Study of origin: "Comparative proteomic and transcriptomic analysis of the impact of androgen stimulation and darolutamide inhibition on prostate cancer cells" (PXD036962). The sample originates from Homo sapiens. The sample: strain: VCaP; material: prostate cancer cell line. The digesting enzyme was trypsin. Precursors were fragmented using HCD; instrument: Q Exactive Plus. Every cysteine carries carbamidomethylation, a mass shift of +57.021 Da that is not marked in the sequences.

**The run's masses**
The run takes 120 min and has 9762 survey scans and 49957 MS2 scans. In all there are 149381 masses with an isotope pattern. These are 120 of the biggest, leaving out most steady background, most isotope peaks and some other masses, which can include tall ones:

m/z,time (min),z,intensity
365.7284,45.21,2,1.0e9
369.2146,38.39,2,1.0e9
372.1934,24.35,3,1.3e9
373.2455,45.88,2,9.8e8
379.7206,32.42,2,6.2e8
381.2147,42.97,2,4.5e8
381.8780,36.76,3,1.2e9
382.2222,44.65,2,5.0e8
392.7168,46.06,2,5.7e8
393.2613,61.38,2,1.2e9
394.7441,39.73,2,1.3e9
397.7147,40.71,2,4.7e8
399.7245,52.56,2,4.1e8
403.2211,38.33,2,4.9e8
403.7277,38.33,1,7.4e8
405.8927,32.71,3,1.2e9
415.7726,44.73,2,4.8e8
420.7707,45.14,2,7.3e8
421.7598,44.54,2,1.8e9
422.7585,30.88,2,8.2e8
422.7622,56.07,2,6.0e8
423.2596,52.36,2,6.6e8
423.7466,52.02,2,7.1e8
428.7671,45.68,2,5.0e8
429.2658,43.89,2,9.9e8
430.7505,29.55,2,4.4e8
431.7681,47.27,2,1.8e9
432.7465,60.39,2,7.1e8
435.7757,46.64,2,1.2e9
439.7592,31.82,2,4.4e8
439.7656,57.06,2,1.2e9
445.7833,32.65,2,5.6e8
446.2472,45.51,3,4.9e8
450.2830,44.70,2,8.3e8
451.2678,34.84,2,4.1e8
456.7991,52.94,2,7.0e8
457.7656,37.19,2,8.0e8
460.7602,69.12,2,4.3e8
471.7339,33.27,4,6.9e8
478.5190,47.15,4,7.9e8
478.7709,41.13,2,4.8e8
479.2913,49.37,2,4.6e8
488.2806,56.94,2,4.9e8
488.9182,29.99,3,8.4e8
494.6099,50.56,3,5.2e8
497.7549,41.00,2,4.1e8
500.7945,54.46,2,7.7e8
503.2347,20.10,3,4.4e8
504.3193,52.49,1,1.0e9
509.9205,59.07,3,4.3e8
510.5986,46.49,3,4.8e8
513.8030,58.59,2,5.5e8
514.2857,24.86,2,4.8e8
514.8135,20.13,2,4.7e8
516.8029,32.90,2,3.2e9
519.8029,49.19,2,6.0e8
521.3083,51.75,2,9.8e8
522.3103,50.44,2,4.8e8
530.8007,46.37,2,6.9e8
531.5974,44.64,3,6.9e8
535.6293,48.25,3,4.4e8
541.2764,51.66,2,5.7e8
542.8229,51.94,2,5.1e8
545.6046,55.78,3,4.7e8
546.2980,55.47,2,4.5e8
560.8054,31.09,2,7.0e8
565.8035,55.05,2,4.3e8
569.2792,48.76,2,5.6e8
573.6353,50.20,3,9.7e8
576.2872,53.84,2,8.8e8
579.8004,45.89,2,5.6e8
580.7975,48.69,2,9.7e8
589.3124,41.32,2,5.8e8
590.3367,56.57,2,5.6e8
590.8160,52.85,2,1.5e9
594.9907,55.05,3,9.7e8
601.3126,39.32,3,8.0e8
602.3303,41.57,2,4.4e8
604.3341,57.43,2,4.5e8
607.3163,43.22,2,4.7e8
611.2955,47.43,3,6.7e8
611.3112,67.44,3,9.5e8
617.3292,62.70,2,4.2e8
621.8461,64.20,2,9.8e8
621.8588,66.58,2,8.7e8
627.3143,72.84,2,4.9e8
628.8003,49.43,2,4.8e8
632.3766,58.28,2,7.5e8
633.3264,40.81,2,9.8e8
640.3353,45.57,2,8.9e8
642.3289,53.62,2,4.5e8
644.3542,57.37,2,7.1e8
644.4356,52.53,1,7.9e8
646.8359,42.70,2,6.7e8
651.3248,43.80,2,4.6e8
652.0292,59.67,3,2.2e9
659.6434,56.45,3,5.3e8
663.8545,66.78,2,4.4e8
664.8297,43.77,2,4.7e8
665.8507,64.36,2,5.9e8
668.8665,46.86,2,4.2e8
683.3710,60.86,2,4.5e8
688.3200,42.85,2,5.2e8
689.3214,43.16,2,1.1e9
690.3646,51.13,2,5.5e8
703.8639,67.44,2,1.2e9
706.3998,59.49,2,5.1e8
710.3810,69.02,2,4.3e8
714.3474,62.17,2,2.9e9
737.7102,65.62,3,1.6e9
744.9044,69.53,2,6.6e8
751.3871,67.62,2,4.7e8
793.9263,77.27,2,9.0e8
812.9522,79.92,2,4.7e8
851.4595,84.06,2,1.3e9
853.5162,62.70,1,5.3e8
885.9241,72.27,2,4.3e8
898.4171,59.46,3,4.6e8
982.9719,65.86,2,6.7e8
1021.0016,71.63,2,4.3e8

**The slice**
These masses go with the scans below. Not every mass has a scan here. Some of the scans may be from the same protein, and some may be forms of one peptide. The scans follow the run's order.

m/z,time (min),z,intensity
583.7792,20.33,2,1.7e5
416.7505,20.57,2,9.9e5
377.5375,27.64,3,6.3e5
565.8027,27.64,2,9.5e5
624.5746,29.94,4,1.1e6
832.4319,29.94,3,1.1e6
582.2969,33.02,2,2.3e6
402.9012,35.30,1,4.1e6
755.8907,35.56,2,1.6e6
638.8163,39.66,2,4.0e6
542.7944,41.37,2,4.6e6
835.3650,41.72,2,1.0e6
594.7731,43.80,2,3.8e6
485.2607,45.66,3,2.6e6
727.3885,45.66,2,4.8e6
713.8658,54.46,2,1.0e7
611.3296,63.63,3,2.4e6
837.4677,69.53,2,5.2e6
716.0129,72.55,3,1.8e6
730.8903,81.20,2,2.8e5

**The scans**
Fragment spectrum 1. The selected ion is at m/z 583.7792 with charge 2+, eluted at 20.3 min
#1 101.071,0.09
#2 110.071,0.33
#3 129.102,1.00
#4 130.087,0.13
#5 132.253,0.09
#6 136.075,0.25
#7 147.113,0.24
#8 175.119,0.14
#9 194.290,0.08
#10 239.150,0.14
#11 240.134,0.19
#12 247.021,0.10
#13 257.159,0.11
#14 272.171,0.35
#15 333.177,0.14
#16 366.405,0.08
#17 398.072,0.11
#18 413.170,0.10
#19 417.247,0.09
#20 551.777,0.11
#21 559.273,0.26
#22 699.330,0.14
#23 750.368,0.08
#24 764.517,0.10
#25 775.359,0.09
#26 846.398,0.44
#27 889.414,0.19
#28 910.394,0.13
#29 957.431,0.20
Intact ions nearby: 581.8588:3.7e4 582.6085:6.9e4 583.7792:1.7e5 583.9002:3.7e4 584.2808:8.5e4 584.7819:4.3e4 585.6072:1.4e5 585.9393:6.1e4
Putative peptide: KQFGM(+15.99)PEGEK (confidence 90%)
From: TBC1 domain family member 9B (TBC1D9B, Q66K14)
Peak assignments: y1 (147.113), y3 (333.177), y5 (559.273), y8 (910.394), b2 (257.159), y1-H2O (129.102), y1-NH3 (130.087), y7-CH4SO (699.330), y8-CH4SO (846.398), b2-H2O (239.150), b2-NH3 (240.134), p-CH4SO²⁺ (551.777), PEGE internal (413.170), Imm-Q (101.071)

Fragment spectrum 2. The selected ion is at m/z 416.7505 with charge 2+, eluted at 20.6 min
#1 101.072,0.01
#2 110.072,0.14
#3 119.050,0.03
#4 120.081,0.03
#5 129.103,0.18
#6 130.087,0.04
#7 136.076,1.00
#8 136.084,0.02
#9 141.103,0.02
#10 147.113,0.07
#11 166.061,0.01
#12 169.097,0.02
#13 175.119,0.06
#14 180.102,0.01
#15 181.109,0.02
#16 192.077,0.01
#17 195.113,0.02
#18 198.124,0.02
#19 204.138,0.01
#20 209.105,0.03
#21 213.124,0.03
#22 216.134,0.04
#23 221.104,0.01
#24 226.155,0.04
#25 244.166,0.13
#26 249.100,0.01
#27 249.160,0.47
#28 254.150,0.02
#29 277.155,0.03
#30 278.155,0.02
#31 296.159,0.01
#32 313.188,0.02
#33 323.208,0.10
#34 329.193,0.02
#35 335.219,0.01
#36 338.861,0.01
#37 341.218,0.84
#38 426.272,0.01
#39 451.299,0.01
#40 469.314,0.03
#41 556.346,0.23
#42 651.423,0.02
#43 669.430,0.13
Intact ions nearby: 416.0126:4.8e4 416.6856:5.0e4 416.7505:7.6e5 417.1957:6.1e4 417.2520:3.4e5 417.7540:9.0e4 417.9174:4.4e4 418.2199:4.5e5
Putative peptide: YLSKPPK (confidence 99%)
From: Disco-interacting protein 2 homolog B (DIP2B, Q9P265)
Peak assignments: y1 (147.113), y2 (244.166), y3 (341.218), y4 (469.314), y5 (556.346), y6 (669.430), y6²⁺ (335.219), b2 (277.155), y1-H2O (129.103), y1-NH3 (130.087), y2-H2O (226.155), y3-H2O (323.208), y6-H2O (651.423), a2 (249.160), PP internal (195.113), SK-H2O internal (198.124), SK internal (216.134), SKP internal (313.188), LSKP internal (426.272), Imm-Y (136.076)

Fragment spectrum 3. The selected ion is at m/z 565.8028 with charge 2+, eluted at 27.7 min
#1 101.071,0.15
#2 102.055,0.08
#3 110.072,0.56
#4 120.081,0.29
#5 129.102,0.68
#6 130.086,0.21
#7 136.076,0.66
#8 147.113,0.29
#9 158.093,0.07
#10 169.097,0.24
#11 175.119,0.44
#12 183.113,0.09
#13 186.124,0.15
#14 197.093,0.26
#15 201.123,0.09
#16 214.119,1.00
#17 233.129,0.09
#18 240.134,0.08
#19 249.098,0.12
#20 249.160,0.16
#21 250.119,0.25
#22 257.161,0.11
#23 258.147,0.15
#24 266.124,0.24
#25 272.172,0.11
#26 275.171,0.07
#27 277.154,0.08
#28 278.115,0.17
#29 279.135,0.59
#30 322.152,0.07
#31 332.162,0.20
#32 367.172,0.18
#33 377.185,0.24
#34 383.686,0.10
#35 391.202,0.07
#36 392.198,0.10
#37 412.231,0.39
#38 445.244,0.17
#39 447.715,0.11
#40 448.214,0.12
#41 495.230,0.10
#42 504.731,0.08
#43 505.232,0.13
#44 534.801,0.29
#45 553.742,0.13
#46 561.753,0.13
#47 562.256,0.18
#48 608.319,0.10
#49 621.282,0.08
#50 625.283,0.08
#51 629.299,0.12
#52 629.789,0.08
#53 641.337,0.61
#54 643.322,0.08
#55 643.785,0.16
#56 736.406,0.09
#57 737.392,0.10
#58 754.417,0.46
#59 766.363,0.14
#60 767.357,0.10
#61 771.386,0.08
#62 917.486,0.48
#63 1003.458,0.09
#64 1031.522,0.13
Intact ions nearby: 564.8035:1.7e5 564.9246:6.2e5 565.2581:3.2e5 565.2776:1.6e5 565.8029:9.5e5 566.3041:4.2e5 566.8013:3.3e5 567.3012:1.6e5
Putative peptide: VNYLTQHQK (confidence 99%)
From: Zinc finger protein 331 (ZNF331, Q9NQX6)
Peak assignments: y1 (147.113), y2 (275.171), y3 (412.231), y5 (641.337), y6 (754.417), y7 (917.486), y8 (1031.522), b2 (214.119), b3 (377.185), y1-H2O (129.102), y1-NH3 (130.086), y2-H2O (257.161), y2-NH3 (258.147), y6-H2O (736.406), y6-NH3 (737.392), b2-NH3 (197.093), a2 (186.124), YL-CO internal (249.160), NY-CO internal (250.119), QH internal (266.124), YL internal (277.154), NY internal (278.115), TQH internal (367.172), TQHQ internal (495.230), Imm-Q (101.071), Imm-H (110.072), Imm-Y (136.076)

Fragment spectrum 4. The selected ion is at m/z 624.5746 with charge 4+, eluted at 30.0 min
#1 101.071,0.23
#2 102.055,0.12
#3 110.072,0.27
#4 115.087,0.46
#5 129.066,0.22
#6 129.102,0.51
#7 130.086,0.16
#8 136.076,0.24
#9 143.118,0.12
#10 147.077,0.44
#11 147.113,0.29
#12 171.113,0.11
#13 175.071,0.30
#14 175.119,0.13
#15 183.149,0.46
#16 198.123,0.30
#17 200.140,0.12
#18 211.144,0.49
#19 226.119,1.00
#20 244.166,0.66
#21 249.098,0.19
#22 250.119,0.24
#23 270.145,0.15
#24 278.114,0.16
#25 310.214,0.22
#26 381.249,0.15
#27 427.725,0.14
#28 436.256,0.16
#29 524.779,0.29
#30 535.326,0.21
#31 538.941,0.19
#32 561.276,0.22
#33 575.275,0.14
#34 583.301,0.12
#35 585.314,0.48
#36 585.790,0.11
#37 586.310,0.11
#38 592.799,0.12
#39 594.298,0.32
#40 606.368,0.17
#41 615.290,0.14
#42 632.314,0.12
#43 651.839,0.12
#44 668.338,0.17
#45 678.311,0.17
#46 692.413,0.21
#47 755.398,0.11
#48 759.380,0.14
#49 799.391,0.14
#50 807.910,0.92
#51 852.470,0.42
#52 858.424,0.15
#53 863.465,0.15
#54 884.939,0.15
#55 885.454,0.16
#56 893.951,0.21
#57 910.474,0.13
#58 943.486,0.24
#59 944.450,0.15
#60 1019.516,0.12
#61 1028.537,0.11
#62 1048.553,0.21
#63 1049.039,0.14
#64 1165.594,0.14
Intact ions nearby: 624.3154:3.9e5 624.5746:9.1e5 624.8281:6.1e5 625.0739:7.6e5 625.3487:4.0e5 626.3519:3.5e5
Putative peptide: SSPQPLVATPSQHHQQQQQQIK (confidence 99%)
From: CXXC-type zinc finger protein 1 (CXXC1, Q9P0U4)
Peak assignments: y1 (147.113), y8 (1028.537), y9 (1165.594), y9²⁺ (583.301), y10²⁺ (651.839), y12²⁺ (759.380), y13²⁺ (807.910), y13³⁺ (538.941), y14²⁺ (858.424), y15²⁺ (893.951), y16²⁺ (943.486), y18²⁺ (1048.553), b2 (175.071), y1-H2O (129.102), y1-NH3 (130.086), y6-NH3 (755.398), y13-NH3²⁺ (799.391), y15-H2O²⁺ (884.939), b9-H2O (863.465), a2 (147.077), ATP internal (270.145), PLV internal (310.214), PLVA internal (381.249), PQPL internal (436.256), PQPLV internal (535.326), Imm-Q (101.071), Imm-H (110.072)

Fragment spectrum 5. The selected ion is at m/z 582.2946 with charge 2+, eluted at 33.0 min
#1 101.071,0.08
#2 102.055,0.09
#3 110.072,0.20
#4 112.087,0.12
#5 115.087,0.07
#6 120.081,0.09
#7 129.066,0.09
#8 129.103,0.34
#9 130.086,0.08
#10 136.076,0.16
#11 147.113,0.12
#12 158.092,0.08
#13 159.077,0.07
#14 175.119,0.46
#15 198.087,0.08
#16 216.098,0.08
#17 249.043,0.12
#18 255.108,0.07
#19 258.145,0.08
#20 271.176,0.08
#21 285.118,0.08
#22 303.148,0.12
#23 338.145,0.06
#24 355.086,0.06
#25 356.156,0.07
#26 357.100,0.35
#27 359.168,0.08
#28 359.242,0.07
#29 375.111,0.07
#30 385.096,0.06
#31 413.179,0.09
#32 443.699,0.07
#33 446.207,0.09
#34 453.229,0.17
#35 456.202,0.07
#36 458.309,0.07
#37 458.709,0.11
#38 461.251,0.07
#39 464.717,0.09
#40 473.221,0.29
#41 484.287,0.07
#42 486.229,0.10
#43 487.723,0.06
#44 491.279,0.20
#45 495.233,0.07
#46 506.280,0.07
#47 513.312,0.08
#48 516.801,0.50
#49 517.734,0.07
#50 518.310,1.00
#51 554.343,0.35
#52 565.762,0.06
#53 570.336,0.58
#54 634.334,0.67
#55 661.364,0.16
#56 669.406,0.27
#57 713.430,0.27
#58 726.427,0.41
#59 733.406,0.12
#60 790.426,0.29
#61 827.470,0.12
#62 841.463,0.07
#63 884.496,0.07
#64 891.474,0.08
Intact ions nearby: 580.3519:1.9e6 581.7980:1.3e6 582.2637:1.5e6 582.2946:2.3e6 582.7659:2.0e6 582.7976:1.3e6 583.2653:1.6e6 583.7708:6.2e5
Putative peptide: AGSGTGVGAM(+15.99)LAR (confidence 99%)
From: CXXC-type zinc finger protein 1 (CXXC1, Q9P0U4)
Peak assignments: y1 (175.119), y3 (359.242), y4 (506.280), y6 (634.334), y7 (733.406), y8 (790.426), y9 (891.474), b2 (129.066), b3 (216.098), y1-NH3 (158.092), y5-CH4SO (513.312), y6-CH4SO (570.336), y7-CH4SO (669.406), y8-CH4SO (726.427), y9-CH4SO (827.470), y10-CH4SO (884.496), b3-H2O (198.087), b4-H2O (255.108), b5-H2O (356.156), b6-H2O (413.179), a2 (101.071), TGV internal (258.145), Imm-R-NH3 (112.087)

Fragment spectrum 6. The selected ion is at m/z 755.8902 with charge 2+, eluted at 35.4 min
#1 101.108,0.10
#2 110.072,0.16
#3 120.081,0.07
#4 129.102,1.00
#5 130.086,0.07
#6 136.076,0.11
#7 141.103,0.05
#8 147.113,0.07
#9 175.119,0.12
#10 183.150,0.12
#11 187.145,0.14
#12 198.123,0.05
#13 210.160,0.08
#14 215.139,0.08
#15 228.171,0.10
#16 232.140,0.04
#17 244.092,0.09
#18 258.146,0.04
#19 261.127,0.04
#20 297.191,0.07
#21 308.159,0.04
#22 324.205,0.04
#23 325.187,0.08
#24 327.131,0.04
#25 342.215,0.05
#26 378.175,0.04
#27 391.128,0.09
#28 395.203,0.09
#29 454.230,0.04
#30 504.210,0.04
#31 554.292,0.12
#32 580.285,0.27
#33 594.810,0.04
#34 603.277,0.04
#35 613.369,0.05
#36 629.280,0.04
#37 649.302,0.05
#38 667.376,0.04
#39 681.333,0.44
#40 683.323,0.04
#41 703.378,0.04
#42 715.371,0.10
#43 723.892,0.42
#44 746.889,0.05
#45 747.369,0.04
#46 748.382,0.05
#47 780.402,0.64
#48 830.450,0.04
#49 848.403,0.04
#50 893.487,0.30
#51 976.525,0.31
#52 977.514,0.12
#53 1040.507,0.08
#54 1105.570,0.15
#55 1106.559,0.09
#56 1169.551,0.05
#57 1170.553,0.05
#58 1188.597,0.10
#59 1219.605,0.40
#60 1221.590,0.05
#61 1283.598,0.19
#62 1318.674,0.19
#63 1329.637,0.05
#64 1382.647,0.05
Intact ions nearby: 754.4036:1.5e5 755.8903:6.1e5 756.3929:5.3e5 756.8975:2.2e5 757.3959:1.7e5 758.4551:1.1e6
Putative peptide: KVNEM(+15.99)IVTGQYGR (confidence 99%)
From: Large ribosomal subunit protein bL21m (MRPL21, Q7Z2W9)
Peak assignments: y1 (175.119), y2 (232.140), y3 (395.203), y5 (580.285), y6 (681.333), y7 (780.402), y8 (893.487), y10 (1169.551), y11 (1283.598), b2 (228.171), b3 (342.215), b7 (830.450), y3-NH3 (378.175), y9-CH4SO (976.525), y10-CH4SO (1105.570), y11-CH4SO (1219.605), y12-CH4SO (1318.674), y12-NH3²⁺ (683.323), b2-H2O (210.160), b3-H2O (324.205), b3-NH3 (325.187), b4-NH3 (454.230), b5-CH4SO (554.292), b6-CH4SO (667.376), a1 (101.108), p-CH4SO²⁺ (723.892), p-H2O²⁺ (746.889), p-NH3²⁺ (747.369), VTG internal (258.146), NEM(+15.99) internal (391.128), NEM(+15.99)I internal (504.210), Imm-Y (136.076), y10+i (1170.553)

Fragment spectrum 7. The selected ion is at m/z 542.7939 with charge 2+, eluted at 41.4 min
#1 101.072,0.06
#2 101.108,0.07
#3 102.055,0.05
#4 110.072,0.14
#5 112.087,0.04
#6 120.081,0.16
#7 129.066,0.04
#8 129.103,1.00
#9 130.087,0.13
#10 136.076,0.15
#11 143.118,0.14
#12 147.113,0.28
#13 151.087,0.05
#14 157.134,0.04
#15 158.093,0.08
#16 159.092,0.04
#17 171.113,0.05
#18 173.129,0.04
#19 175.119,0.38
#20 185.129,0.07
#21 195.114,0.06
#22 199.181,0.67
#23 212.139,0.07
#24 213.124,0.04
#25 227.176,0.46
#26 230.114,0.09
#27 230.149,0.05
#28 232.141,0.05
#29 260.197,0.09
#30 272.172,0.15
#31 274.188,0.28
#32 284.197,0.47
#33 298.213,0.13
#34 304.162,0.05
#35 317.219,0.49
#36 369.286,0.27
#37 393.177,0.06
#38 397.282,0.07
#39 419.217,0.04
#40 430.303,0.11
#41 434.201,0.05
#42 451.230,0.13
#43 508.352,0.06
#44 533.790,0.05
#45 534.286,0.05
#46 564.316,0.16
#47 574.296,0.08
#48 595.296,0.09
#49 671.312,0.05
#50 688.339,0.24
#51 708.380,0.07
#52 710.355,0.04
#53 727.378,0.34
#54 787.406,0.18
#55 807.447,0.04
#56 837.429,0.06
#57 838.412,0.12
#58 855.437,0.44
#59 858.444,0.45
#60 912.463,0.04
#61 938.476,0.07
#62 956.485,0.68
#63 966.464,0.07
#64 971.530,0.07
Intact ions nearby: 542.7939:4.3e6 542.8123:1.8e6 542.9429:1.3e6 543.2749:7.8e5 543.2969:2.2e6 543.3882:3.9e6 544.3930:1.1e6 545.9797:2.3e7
Putative peptide: KTQYLFER (confidence 99%)
From: Heparan-sulfate 6-O-sulfotransferase 1 (HS6ST1, O60243)
Peak assignments: y1 (175.119), y2 (304.162), y3 (451.230), y4 (564.316), y5 (727.378), y6 (855.437), y7 (956.485), b2 (230.149), y1-NH3 (158.093), y3-NH3 (434.201), y5-NH3 (710.355), y6-H2O (837.429), y6-NH3 (838.412), y6-H2O²⁺ (419.217), y7-H2O (938.476), b2-H2O (212.139), b2-NH3 (213.124), a1 (101.108), p-H2O²⁺ (533.790), p-NH3²⁺ (534.286), TQY internal (393.177), Imm-Q (101.072), Imm-E (102.055), Imm-R-NH3 (112.087), Imm-F (120.081), Imm-Y (136.076)

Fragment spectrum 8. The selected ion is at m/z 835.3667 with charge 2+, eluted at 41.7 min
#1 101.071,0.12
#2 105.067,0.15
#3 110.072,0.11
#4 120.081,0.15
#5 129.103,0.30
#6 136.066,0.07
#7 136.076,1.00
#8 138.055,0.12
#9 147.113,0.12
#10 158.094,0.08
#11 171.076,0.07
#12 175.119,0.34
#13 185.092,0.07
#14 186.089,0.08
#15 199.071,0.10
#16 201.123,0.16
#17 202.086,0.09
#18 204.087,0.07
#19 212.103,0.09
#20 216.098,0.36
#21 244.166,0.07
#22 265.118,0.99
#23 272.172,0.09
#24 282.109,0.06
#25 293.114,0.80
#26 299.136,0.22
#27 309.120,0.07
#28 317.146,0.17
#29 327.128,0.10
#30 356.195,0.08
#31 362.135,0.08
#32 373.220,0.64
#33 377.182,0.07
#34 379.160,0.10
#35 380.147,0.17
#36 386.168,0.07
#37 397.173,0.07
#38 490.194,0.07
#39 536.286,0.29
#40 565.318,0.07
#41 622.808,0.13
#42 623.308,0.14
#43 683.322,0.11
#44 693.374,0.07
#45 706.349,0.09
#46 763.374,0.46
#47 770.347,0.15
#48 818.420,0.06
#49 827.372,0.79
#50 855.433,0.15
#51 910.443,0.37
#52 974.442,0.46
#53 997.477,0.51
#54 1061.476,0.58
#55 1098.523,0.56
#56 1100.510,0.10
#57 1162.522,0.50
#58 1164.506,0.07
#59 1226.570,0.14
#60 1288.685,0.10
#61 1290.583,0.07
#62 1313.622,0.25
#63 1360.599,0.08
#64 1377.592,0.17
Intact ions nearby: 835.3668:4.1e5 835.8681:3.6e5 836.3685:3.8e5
Putative peptide: YESQTSFGSM(+15.99)YPTR (confidence 99%)
From: CXXC-type zinc finger protein 1 (CXXC1, Q9P0U4)
Peak assignments: y1 (175.119), y3 (373.220), y4 (536.286), y5 (683.322), y6 (770.347), y7 (827.372), y8 (974.442), y9 (1061.476), y10 (1162.522), y11 (1290.583), b2 (293.114), b3 (380.147), y1-NH3 (158.094), y3-NH3 (356.195), y6-CH4SO (706.349), y7-CH4SO (763.374), y8-CH4SO (910.443), y9-CH4SO (997.477), y10-CH4SO (1098.523), y12-CH4SO (1313.622), y12-NH3 (1360.599), b3-H2O (362.135), b4-H2O (490.194), a2 (265.118), SQ internal (216.098), SQT-H2O internal (299.136), SQT internal (317.146), SFGS internal (379.160), Imm-Q (101.071), Imm-F (120.081), Imm-Y (136.076)

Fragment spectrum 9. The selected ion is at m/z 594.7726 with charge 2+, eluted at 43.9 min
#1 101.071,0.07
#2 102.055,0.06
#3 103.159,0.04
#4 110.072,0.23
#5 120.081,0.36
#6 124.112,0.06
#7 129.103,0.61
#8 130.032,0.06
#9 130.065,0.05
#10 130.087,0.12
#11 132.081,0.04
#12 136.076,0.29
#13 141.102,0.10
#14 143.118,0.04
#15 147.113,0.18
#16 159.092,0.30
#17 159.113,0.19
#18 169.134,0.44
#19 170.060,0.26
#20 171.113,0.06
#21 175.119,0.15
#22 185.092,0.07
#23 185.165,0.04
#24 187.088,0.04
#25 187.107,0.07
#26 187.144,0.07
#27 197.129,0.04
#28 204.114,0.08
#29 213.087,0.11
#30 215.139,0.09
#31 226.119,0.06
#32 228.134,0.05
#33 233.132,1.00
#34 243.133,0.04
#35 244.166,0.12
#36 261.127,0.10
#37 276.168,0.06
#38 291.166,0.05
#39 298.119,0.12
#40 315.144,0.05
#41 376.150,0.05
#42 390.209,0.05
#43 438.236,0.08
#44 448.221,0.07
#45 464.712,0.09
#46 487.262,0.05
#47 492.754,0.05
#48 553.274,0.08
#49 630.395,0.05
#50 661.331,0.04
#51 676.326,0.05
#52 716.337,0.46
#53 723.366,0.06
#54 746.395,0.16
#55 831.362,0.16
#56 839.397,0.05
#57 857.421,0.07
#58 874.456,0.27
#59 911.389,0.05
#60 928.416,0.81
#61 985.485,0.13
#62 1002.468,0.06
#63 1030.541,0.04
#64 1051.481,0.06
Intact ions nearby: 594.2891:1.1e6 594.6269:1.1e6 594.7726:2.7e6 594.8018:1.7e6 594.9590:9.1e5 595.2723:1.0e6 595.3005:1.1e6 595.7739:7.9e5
Putative peptide: M(+15.99)LPDYYNTR (confidence 99%)
From: TBC1 domain family member 9B (TBC1D9B, Q66K14) (or a close relative)
Peak assignments: y1 (175.119), y2 (276.168), y3 (390.209), y4 (553.274), y5 (716.337), y6 (831.362), y7 (928.416), y7²⁺ (464.712), b2 (261.127), y7-NH3 (911.389), b2-CH4SO (197.129), a2 (233.132), PDY internal (376.150), Imm-Y (136.076)

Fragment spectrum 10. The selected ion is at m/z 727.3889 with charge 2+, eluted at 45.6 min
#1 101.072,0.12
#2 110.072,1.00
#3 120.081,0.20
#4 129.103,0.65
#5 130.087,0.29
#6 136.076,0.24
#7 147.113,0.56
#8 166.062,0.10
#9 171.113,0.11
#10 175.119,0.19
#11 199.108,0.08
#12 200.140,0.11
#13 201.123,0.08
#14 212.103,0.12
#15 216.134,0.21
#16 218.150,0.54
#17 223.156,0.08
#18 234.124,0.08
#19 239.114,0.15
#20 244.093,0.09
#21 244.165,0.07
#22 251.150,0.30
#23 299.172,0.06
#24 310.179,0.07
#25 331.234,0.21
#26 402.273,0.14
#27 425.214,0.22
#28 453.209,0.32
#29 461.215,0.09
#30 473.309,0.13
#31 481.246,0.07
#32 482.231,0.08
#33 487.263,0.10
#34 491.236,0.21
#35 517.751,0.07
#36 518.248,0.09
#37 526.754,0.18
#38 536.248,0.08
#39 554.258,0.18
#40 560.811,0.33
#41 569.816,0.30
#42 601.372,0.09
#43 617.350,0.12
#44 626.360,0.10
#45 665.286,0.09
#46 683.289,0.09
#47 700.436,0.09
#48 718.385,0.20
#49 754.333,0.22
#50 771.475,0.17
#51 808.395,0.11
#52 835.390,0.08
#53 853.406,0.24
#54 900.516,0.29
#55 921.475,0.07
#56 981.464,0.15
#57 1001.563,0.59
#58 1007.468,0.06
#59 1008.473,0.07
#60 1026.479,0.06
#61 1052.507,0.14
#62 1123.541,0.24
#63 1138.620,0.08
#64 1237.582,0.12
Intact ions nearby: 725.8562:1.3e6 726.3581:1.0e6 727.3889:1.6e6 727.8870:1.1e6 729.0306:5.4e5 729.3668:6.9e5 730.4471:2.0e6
Putative peptide: SDIHTEAVQAALAK (confidence 99%)
From: Disco-interacting protein 2 homolog B (DIP2B, Q9P265)
Peak assignments: y1 (147.113), y2 (218.150), y3 (331.234), y4 (402.273), y5 (473.309), y6 (601.372), y7 (700.436), y8 (771.475), y9 (900.516), y10 (1001.563), y11 (1138.620), y11²⁺ (569.816), y12²⁺ (626.360), b4 (453.209), b5 (554.258), b7 (754.333), b8 (853.406), b9 (981.464), b9²⁺ (491.236), b10 (1052.507), b10²⁺ (526.754), b11 (1123.541), y1-H2O (129.103), y1-NH3 (130.087), y2-H2O (200.140), y2-NH3 (201.123), y11-H2O²⁺ (560.811), y12-H2O²⁺ (617.350), b5-H2O (536.248), b6-H2O (665.286), b8-H2O (835.390), b9-H2O²⁺ (482.231), b10-H2O²⁺ (517.751), a4 (425.214), p-H2O²⁺ (718.385), AV internal (171.113), IH-CO internal (223.156), HT internal (239.114), IH internal (251.150), AVQ internal (299.172), Imm-Q (101.072), Imm-H (110.072)

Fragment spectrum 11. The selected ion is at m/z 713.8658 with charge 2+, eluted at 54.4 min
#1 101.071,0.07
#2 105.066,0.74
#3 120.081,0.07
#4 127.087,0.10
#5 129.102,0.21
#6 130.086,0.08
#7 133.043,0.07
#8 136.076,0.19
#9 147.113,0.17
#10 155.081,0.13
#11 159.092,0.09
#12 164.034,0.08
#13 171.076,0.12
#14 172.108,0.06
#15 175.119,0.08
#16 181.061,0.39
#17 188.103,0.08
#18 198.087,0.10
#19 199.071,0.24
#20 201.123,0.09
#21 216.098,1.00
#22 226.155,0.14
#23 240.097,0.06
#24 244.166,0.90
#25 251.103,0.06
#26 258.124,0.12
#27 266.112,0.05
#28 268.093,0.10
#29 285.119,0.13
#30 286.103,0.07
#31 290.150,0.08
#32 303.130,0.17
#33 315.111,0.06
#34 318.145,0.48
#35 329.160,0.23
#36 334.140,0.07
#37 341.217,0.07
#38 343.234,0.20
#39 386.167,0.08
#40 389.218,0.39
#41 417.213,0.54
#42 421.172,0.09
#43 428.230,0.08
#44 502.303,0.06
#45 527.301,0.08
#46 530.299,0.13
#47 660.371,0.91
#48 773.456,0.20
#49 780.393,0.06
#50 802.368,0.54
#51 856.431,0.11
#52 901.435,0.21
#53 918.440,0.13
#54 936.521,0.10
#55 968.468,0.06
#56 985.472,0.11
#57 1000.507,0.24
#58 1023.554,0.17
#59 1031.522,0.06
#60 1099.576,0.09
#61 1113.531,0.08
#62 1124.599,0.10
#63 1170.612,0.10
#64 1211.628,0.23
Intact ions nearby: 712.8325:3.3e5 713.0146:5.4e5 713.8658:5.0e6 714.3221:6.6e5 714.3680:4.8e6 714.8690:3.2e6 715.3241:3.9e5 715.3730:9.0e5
Putative peptide: SQSTSYLPGYVPK (confidence 99%)
From: Large ribosomal subunit protein bL21m (MRPL21, Q7Z2W9)
Peak assignments: y1 (147.113), y2 (244.166), y3 (343.234), y6 (660.371), y7 (773.456), y8 (936.521), y9 (1023.554), y10 (1124.599), y11 (1211.628), b2 (216.098), b3 (303.130), y1-H2O (129.102), y1-NH3 (130.086), y2-H2O (226.155), b2-H2O (198.087), b2-NH3 (199.071), b3-H2O (285.119), b3-NH3 (286.103), b4-H2O (386.167), a2 (188.103), PG-CO internal (127.087), PG internal (155.081), SY internal (251.103), PGY internal (318.145), PGYV internal (417.213), Imm-Q (101.071), Imm-Y (136.076)

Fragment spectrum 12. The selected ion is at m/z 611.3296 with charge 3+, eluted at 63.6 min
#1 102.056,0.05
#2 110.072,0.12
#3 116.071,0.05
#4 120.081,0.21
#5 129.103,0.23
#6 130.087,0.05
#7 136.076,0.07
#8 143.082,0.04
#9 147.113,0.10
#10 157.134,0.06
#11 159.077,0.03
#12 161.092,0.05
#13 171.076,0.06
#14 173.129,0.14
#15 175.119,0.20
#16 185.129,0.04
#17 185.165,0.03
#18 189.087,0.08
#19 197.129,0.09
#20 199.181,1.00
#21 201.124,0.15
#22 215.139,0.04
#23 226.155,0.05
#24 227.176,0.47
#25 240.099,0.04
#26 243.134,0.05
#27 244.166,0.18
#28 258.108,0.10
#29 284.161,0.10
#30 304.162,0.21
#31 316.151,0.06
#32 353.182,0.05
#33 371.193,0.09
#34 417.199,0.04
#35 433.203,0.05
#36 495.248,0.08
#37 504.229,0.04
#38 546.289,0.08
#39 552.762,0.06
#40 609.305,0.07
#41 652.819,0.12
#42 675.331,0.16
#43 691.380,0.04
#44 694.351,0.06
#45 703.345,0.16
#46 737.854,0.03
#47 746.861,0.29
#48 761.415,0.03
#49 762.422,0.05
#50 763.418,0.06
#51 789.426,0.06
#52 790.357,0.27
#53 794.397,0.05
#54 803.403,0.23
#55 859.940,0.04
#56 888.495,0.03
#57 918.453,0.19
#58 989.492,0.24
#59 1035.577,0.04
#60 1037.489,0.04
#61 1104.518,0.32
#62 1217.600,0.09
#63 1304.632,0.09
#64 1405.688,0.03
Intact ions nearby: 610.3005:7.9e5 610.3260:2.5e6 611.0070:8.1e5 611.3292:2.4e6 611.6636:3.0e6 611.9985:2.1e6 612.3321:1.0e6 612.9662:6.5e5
Putative peptide: LLLSTSLDAKDELEER (confidence 99%)
From: Integrator complex subunit 3 (INTS3, Q68E01)
Peak assignments: y1 (175.119), y2 (304.162), y3 (433.203), y4 (546.289), y5 (675.331), y6 (790.357), y7 (918.453), y8 (989.492), y8²⁺ (495.248), y9 (1104.518), y9²⁺ (552.762), y10 (1217.600), y10²⁺ (609.305), y11 (1304.632), y11²⁺ (652.819), y12 (1405.688), y12²⁺ (703.345), y13²⁺ (746.861), y14²⁺ (803.403), y15²⁺ (859.940), b2 (227.176), y13-H2O²⁺ (737.854), y14-H2O²⁺ (794.397), b13-H2O²⁺ (691.380), a2 (199.181), ST-CO internal (161.092), ST-H2O internal (171.076), LS-CO internal (173.129), ST internal (189.087), LS internal (201.124), EL-CO internal (215.139), EL internal (243.134), SLD internal (316.151), TSLD internal (417.199), Imm-E (102.056)

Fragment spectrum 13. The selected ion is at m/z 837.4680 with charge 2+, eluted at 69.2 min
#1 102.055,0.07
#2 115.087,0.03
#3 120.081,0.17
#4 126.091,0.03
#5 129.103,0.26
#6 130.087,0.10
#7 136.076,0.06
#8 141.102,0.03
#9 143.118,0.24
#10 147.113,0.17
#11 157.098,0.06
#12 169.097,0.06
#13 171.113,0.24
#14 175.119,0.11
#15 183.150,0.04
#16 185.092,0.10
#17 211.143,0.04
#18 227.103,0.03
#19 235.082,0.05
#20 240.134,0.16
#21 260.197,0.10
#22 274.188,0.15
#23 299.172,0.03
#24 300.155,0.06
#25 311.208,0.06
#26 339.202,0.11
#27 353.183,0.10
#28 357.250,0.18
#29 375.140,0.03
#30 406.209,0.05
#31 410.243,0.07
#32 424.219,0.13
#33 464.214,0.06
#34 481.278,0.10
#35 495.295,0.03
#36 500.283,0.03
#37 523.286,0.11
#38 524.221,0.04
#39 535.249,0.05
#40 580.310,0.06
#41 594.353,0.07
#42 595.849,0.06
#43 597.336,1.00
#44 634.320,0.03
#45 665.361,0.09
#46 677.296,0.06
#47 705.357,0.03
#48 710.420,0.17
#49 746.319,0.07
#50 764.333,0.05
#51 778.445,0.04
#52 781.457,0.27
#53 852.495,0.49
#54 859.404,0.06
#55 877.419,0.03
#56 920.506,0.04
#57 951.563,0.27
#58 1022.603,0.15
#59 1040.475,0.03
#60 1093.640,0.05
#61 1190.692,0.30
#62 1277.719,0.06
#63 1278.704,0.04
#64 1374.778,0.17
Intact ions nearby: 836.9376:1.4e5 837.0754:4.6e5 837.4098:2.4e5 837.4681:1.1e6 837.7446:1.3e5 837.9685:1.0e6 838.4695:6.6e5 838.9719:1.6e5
Putative peptide: GLEPSPAAVAALPPEVR (confidence 99%)
From: Disco-interacting protein 2 homolog B (DIP2B, Q9P265)
Peak assignments: y1 (175.119), y2 (274.188), y4 (500.283), y5 (597.336), y6 (710.420), y7 (781.457), y8 (852.495), y9 (951.563), y10 (1022.603), y11 (1093.640), y12 (1190.692), y12²⁺ (595.849), y13 (1277.719), y14 (1374.778), b2 (171.113), b3 (300.155), y5-NH3 (580.310), b7-H2O (634.320), b8-H2O (705.357), a2 (143.118), PA-CO internal (141.102), PS-CO internal (157.098), PA internal (169.097), LP-CO internal (183.150), PS internal (185.092), LP internal (211.143), EP internal (227.103), PAA internal (240.134), PAAV internal (339.202), PSPA internal (353.183), PAAVA internal (410.243), PSPAA internal (424.219), PAAVAA internal (481.278), PSPAAV internal (523.286), Imm-E (102.055)

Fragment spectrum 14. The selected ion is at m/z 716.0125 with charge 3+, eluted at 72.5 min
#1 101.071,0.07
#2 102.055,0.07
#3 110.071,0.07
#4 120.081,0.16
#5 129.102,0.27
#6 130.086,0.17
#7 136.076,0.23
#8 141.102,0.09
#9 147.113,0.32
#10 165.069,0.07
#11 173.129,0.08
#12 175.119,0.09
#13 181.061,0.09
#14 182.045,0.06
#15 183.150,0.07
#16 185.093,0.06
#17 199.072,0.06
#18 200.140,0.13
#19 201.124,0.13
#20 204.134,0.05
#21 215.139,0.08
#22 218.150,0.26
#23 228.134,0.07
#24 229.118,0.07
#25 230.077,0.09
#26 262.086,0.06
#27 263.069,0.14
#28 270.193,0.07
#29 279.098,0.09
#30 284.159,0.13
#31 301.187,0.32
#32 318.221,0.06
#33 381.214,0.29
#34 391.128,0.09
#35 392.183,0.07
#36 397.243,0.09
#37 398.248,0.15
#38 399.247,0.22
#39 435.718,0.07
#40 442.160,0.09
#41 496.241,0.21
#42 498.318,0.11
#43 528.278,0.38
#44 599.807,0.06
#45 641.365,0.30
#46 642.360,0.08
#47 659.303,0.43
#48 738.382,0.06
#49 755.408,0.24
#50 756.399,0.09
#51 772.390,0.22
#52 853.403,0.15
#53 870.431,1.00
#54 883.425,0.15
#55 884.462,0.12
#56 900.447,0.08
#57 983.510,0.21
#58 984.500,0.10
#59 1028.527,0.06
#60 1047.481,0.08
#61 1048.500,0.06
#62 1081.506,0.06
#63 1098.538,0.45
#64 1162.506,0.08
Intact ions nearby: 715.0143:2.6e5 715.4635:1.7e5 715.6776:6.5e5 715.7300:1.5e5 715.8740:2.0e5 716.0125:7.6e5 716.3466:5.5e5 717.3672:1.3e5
Putative peptide: RIEELNDLDM(+15.99)QLYDYAK as its M+1 isotope (confidence 99%)
From: Heparan-sulfate 6-O-sulfotransferase 1 (HS6ST1, O60243)
Peak assignments: y1 (147.113), y2 (218.150), y3 (381.214), y4 (496.241), y5 (659.303), y6 (772.390), y7 (900.447), y8 (1047.481), y9 (1162.506), b2 (270.193), b4 (528.278), b5 (641.365), b6 (755.408), b7 (870.431), b7²⁺ (435.718), b8 (983.510), b9 (1098.538), y1-H2O (129.102), y1-NH3 (130.086), y2-H2O (200.140), y2-NH3 (201.124), y7-NH3 (883.425), b6-NH3 (738.382), b7-NH3 (853.403), b9-NH3 (1081.506), LN internal (228.134), DL internal (229.118), ND internal (230.077), DM(+15.99) internal (263.069), YD internal (279.098), DM(+15.99)Q internal (391.128), LYD internal (392.183), YDY internal (442.160), Imm-Q (101.071), Imm-E (102.055), Imm-Y (136.076)

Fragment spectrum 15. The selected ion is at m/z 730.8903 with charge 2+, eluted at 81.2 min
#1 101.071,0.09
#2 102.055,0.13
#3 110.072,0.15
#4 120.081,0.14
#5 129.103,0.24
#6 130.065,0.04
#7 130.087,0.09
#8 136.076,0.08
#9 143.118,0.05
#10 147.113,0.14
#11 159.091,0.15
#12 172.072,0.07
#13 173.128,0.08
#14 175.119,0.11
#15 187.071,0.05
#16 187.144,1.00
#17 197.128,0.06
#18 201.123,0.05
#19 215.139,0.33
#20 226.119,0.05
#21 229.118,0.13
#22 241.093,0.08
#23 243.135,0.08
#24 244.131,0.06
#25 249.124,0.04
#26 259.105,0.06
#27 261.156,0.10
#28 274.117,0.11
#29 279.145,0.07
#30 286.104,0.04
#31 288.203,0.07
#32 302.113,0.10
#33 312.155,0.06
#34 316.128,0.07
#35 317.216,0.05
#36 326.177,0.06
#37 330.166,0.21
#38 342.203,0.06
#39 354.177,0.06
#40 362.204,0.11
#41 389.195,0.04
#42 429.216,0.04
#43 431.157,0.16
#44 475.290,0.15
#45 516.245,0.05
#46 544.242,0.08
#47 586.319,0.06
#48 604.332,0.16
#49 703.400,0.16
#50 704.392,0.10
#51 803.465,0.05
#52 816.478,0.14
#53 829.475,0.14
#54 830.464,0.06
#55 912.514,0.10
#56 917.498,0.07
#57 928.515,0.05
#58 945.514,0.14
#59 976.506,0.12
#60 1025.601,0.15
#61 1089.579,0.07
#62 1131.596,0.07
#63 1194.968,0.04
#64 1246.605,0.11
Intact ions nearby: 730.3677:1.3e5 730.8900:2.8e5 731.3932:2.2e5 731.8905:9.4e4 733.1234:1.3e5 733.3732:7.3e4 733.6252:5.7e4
Putative peptide: TLDWEIVELTNK (confidence 99%)
From: Tight junction-associated protein 1 (TJAP1, Q5JTD0)
Peak assignments: y1 (147.113), y2 (261.156), y3 (362.204), y4 (475.290), y5 (604.332), y6 (703.400), y7 (816.478), y9 (1131.596), b2 (215.139), b3 (330.166), b4 (516.245), y1-H2O (129.103), y1-NH3 (130.087), y2-NH3 (244.131), y5-H2O (586.319), b2-H2O (197.128), b3-H2O (312.155), a2 (187.144), LD-CO internal (201.123), LD internal (229.118), EI internal (243.135), DW-CO internal (274.117), DW internal (302.113), WE internal (316.128), EIV internal (342.203), WEI internal (429.216), DWE internal (431.157), LDWE internal (544.242), Imm-E (102.055), Imm-W (159.091)

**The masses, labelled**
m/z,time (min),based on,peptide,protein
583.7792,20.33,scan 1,KQFGM(+15.99)PEGEK,TBC1D9B
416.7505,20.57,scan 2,YLSKPPK,DIP2B
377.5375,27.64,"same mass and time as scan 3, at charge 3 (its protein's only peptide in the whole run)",VNYLTQHQK,ZNF331 (rests on one peptide)
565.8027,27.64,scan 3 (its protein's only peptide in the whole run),VNYLTQHQK,ZNF331 (rests on one peptide)
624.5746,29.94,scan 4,SSPQPLVATPSQHHQQQQQQIK,CXXC1
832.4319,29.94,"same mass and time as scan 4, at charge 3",SSPQPLVATPSQHHQQQQQQIK,CXXC1
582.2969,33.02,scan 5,AGSGTGVGAM(+15.99)LAR,CXXC1
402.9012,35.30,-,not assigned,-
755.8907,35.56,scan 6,KVNEM(+15.99)IVTGQYGR,MRPL21
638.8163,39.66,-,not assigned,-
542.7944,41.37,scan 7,KTQYLFER,HS6ST1
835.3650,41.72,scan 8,YESQTSFGSM(+15.99)YPTR,CXXC1
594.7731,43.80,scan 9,M(+15.99)LPDYYNTR,TBC1D9B (or a close relative)
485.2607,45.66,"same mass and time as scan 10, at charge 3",SDIHTEAVQAALAK,DIP2B
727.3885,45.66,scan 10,SDIHTEAVQAALAK,DIP2B
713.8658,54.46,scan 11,SQSTSYLPGYVPK,MRPL21
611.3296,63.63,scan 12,LLLSTSLDAKDELEER,INTS3
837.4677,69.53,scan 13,GLEPSPAAVAALPPEVR,DIP2B
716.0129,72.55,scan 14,RIEELNDLDM(+15.99)QLYDYAK as its M+1 isotope,HS6ST1
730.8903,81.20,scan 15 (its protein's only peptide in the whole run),TLDWEIVELTNK,TJAP1 (rests on one peptide)

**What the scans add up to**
- Scans 1 and 9: 2 peptides of TBC1 domain family member 9B (TBC1D9B, Q66K14). These scans cover residues 146-155 and 623-631 of its 1250 residues. 1 of the peptides could also come from a close relative.
- Scans 2, 10 and 13: 3 peptides of Disco-interacting protein 2 homolog B (DIP2B, Q9P265). These scans cover residues 5-21, 100-113 and 494-500 of its 1576 residues.
- Scans 4, 5 and 8: 3 peptides of CXXC-type zinc finger protein 1 (CXXC1, Q9P0U4). These scans cover residues 122-134, 142-163 and 509-522 of its 656 residues.
- Scans 6 and 11: 2 peptides of Large ribosomal subunit protein bL21m (MRPL21, Q7Z2W9). These scans cover residues 41-53 and 82-94 of its 205 residues.
- Scans 7 and 14: 2 peptides of Heparan-sulfate 6-O-sulfotransferase 1 (HS6ST1, O60243). These scans cover residues 299-306 and 336-352 of its 411 residues.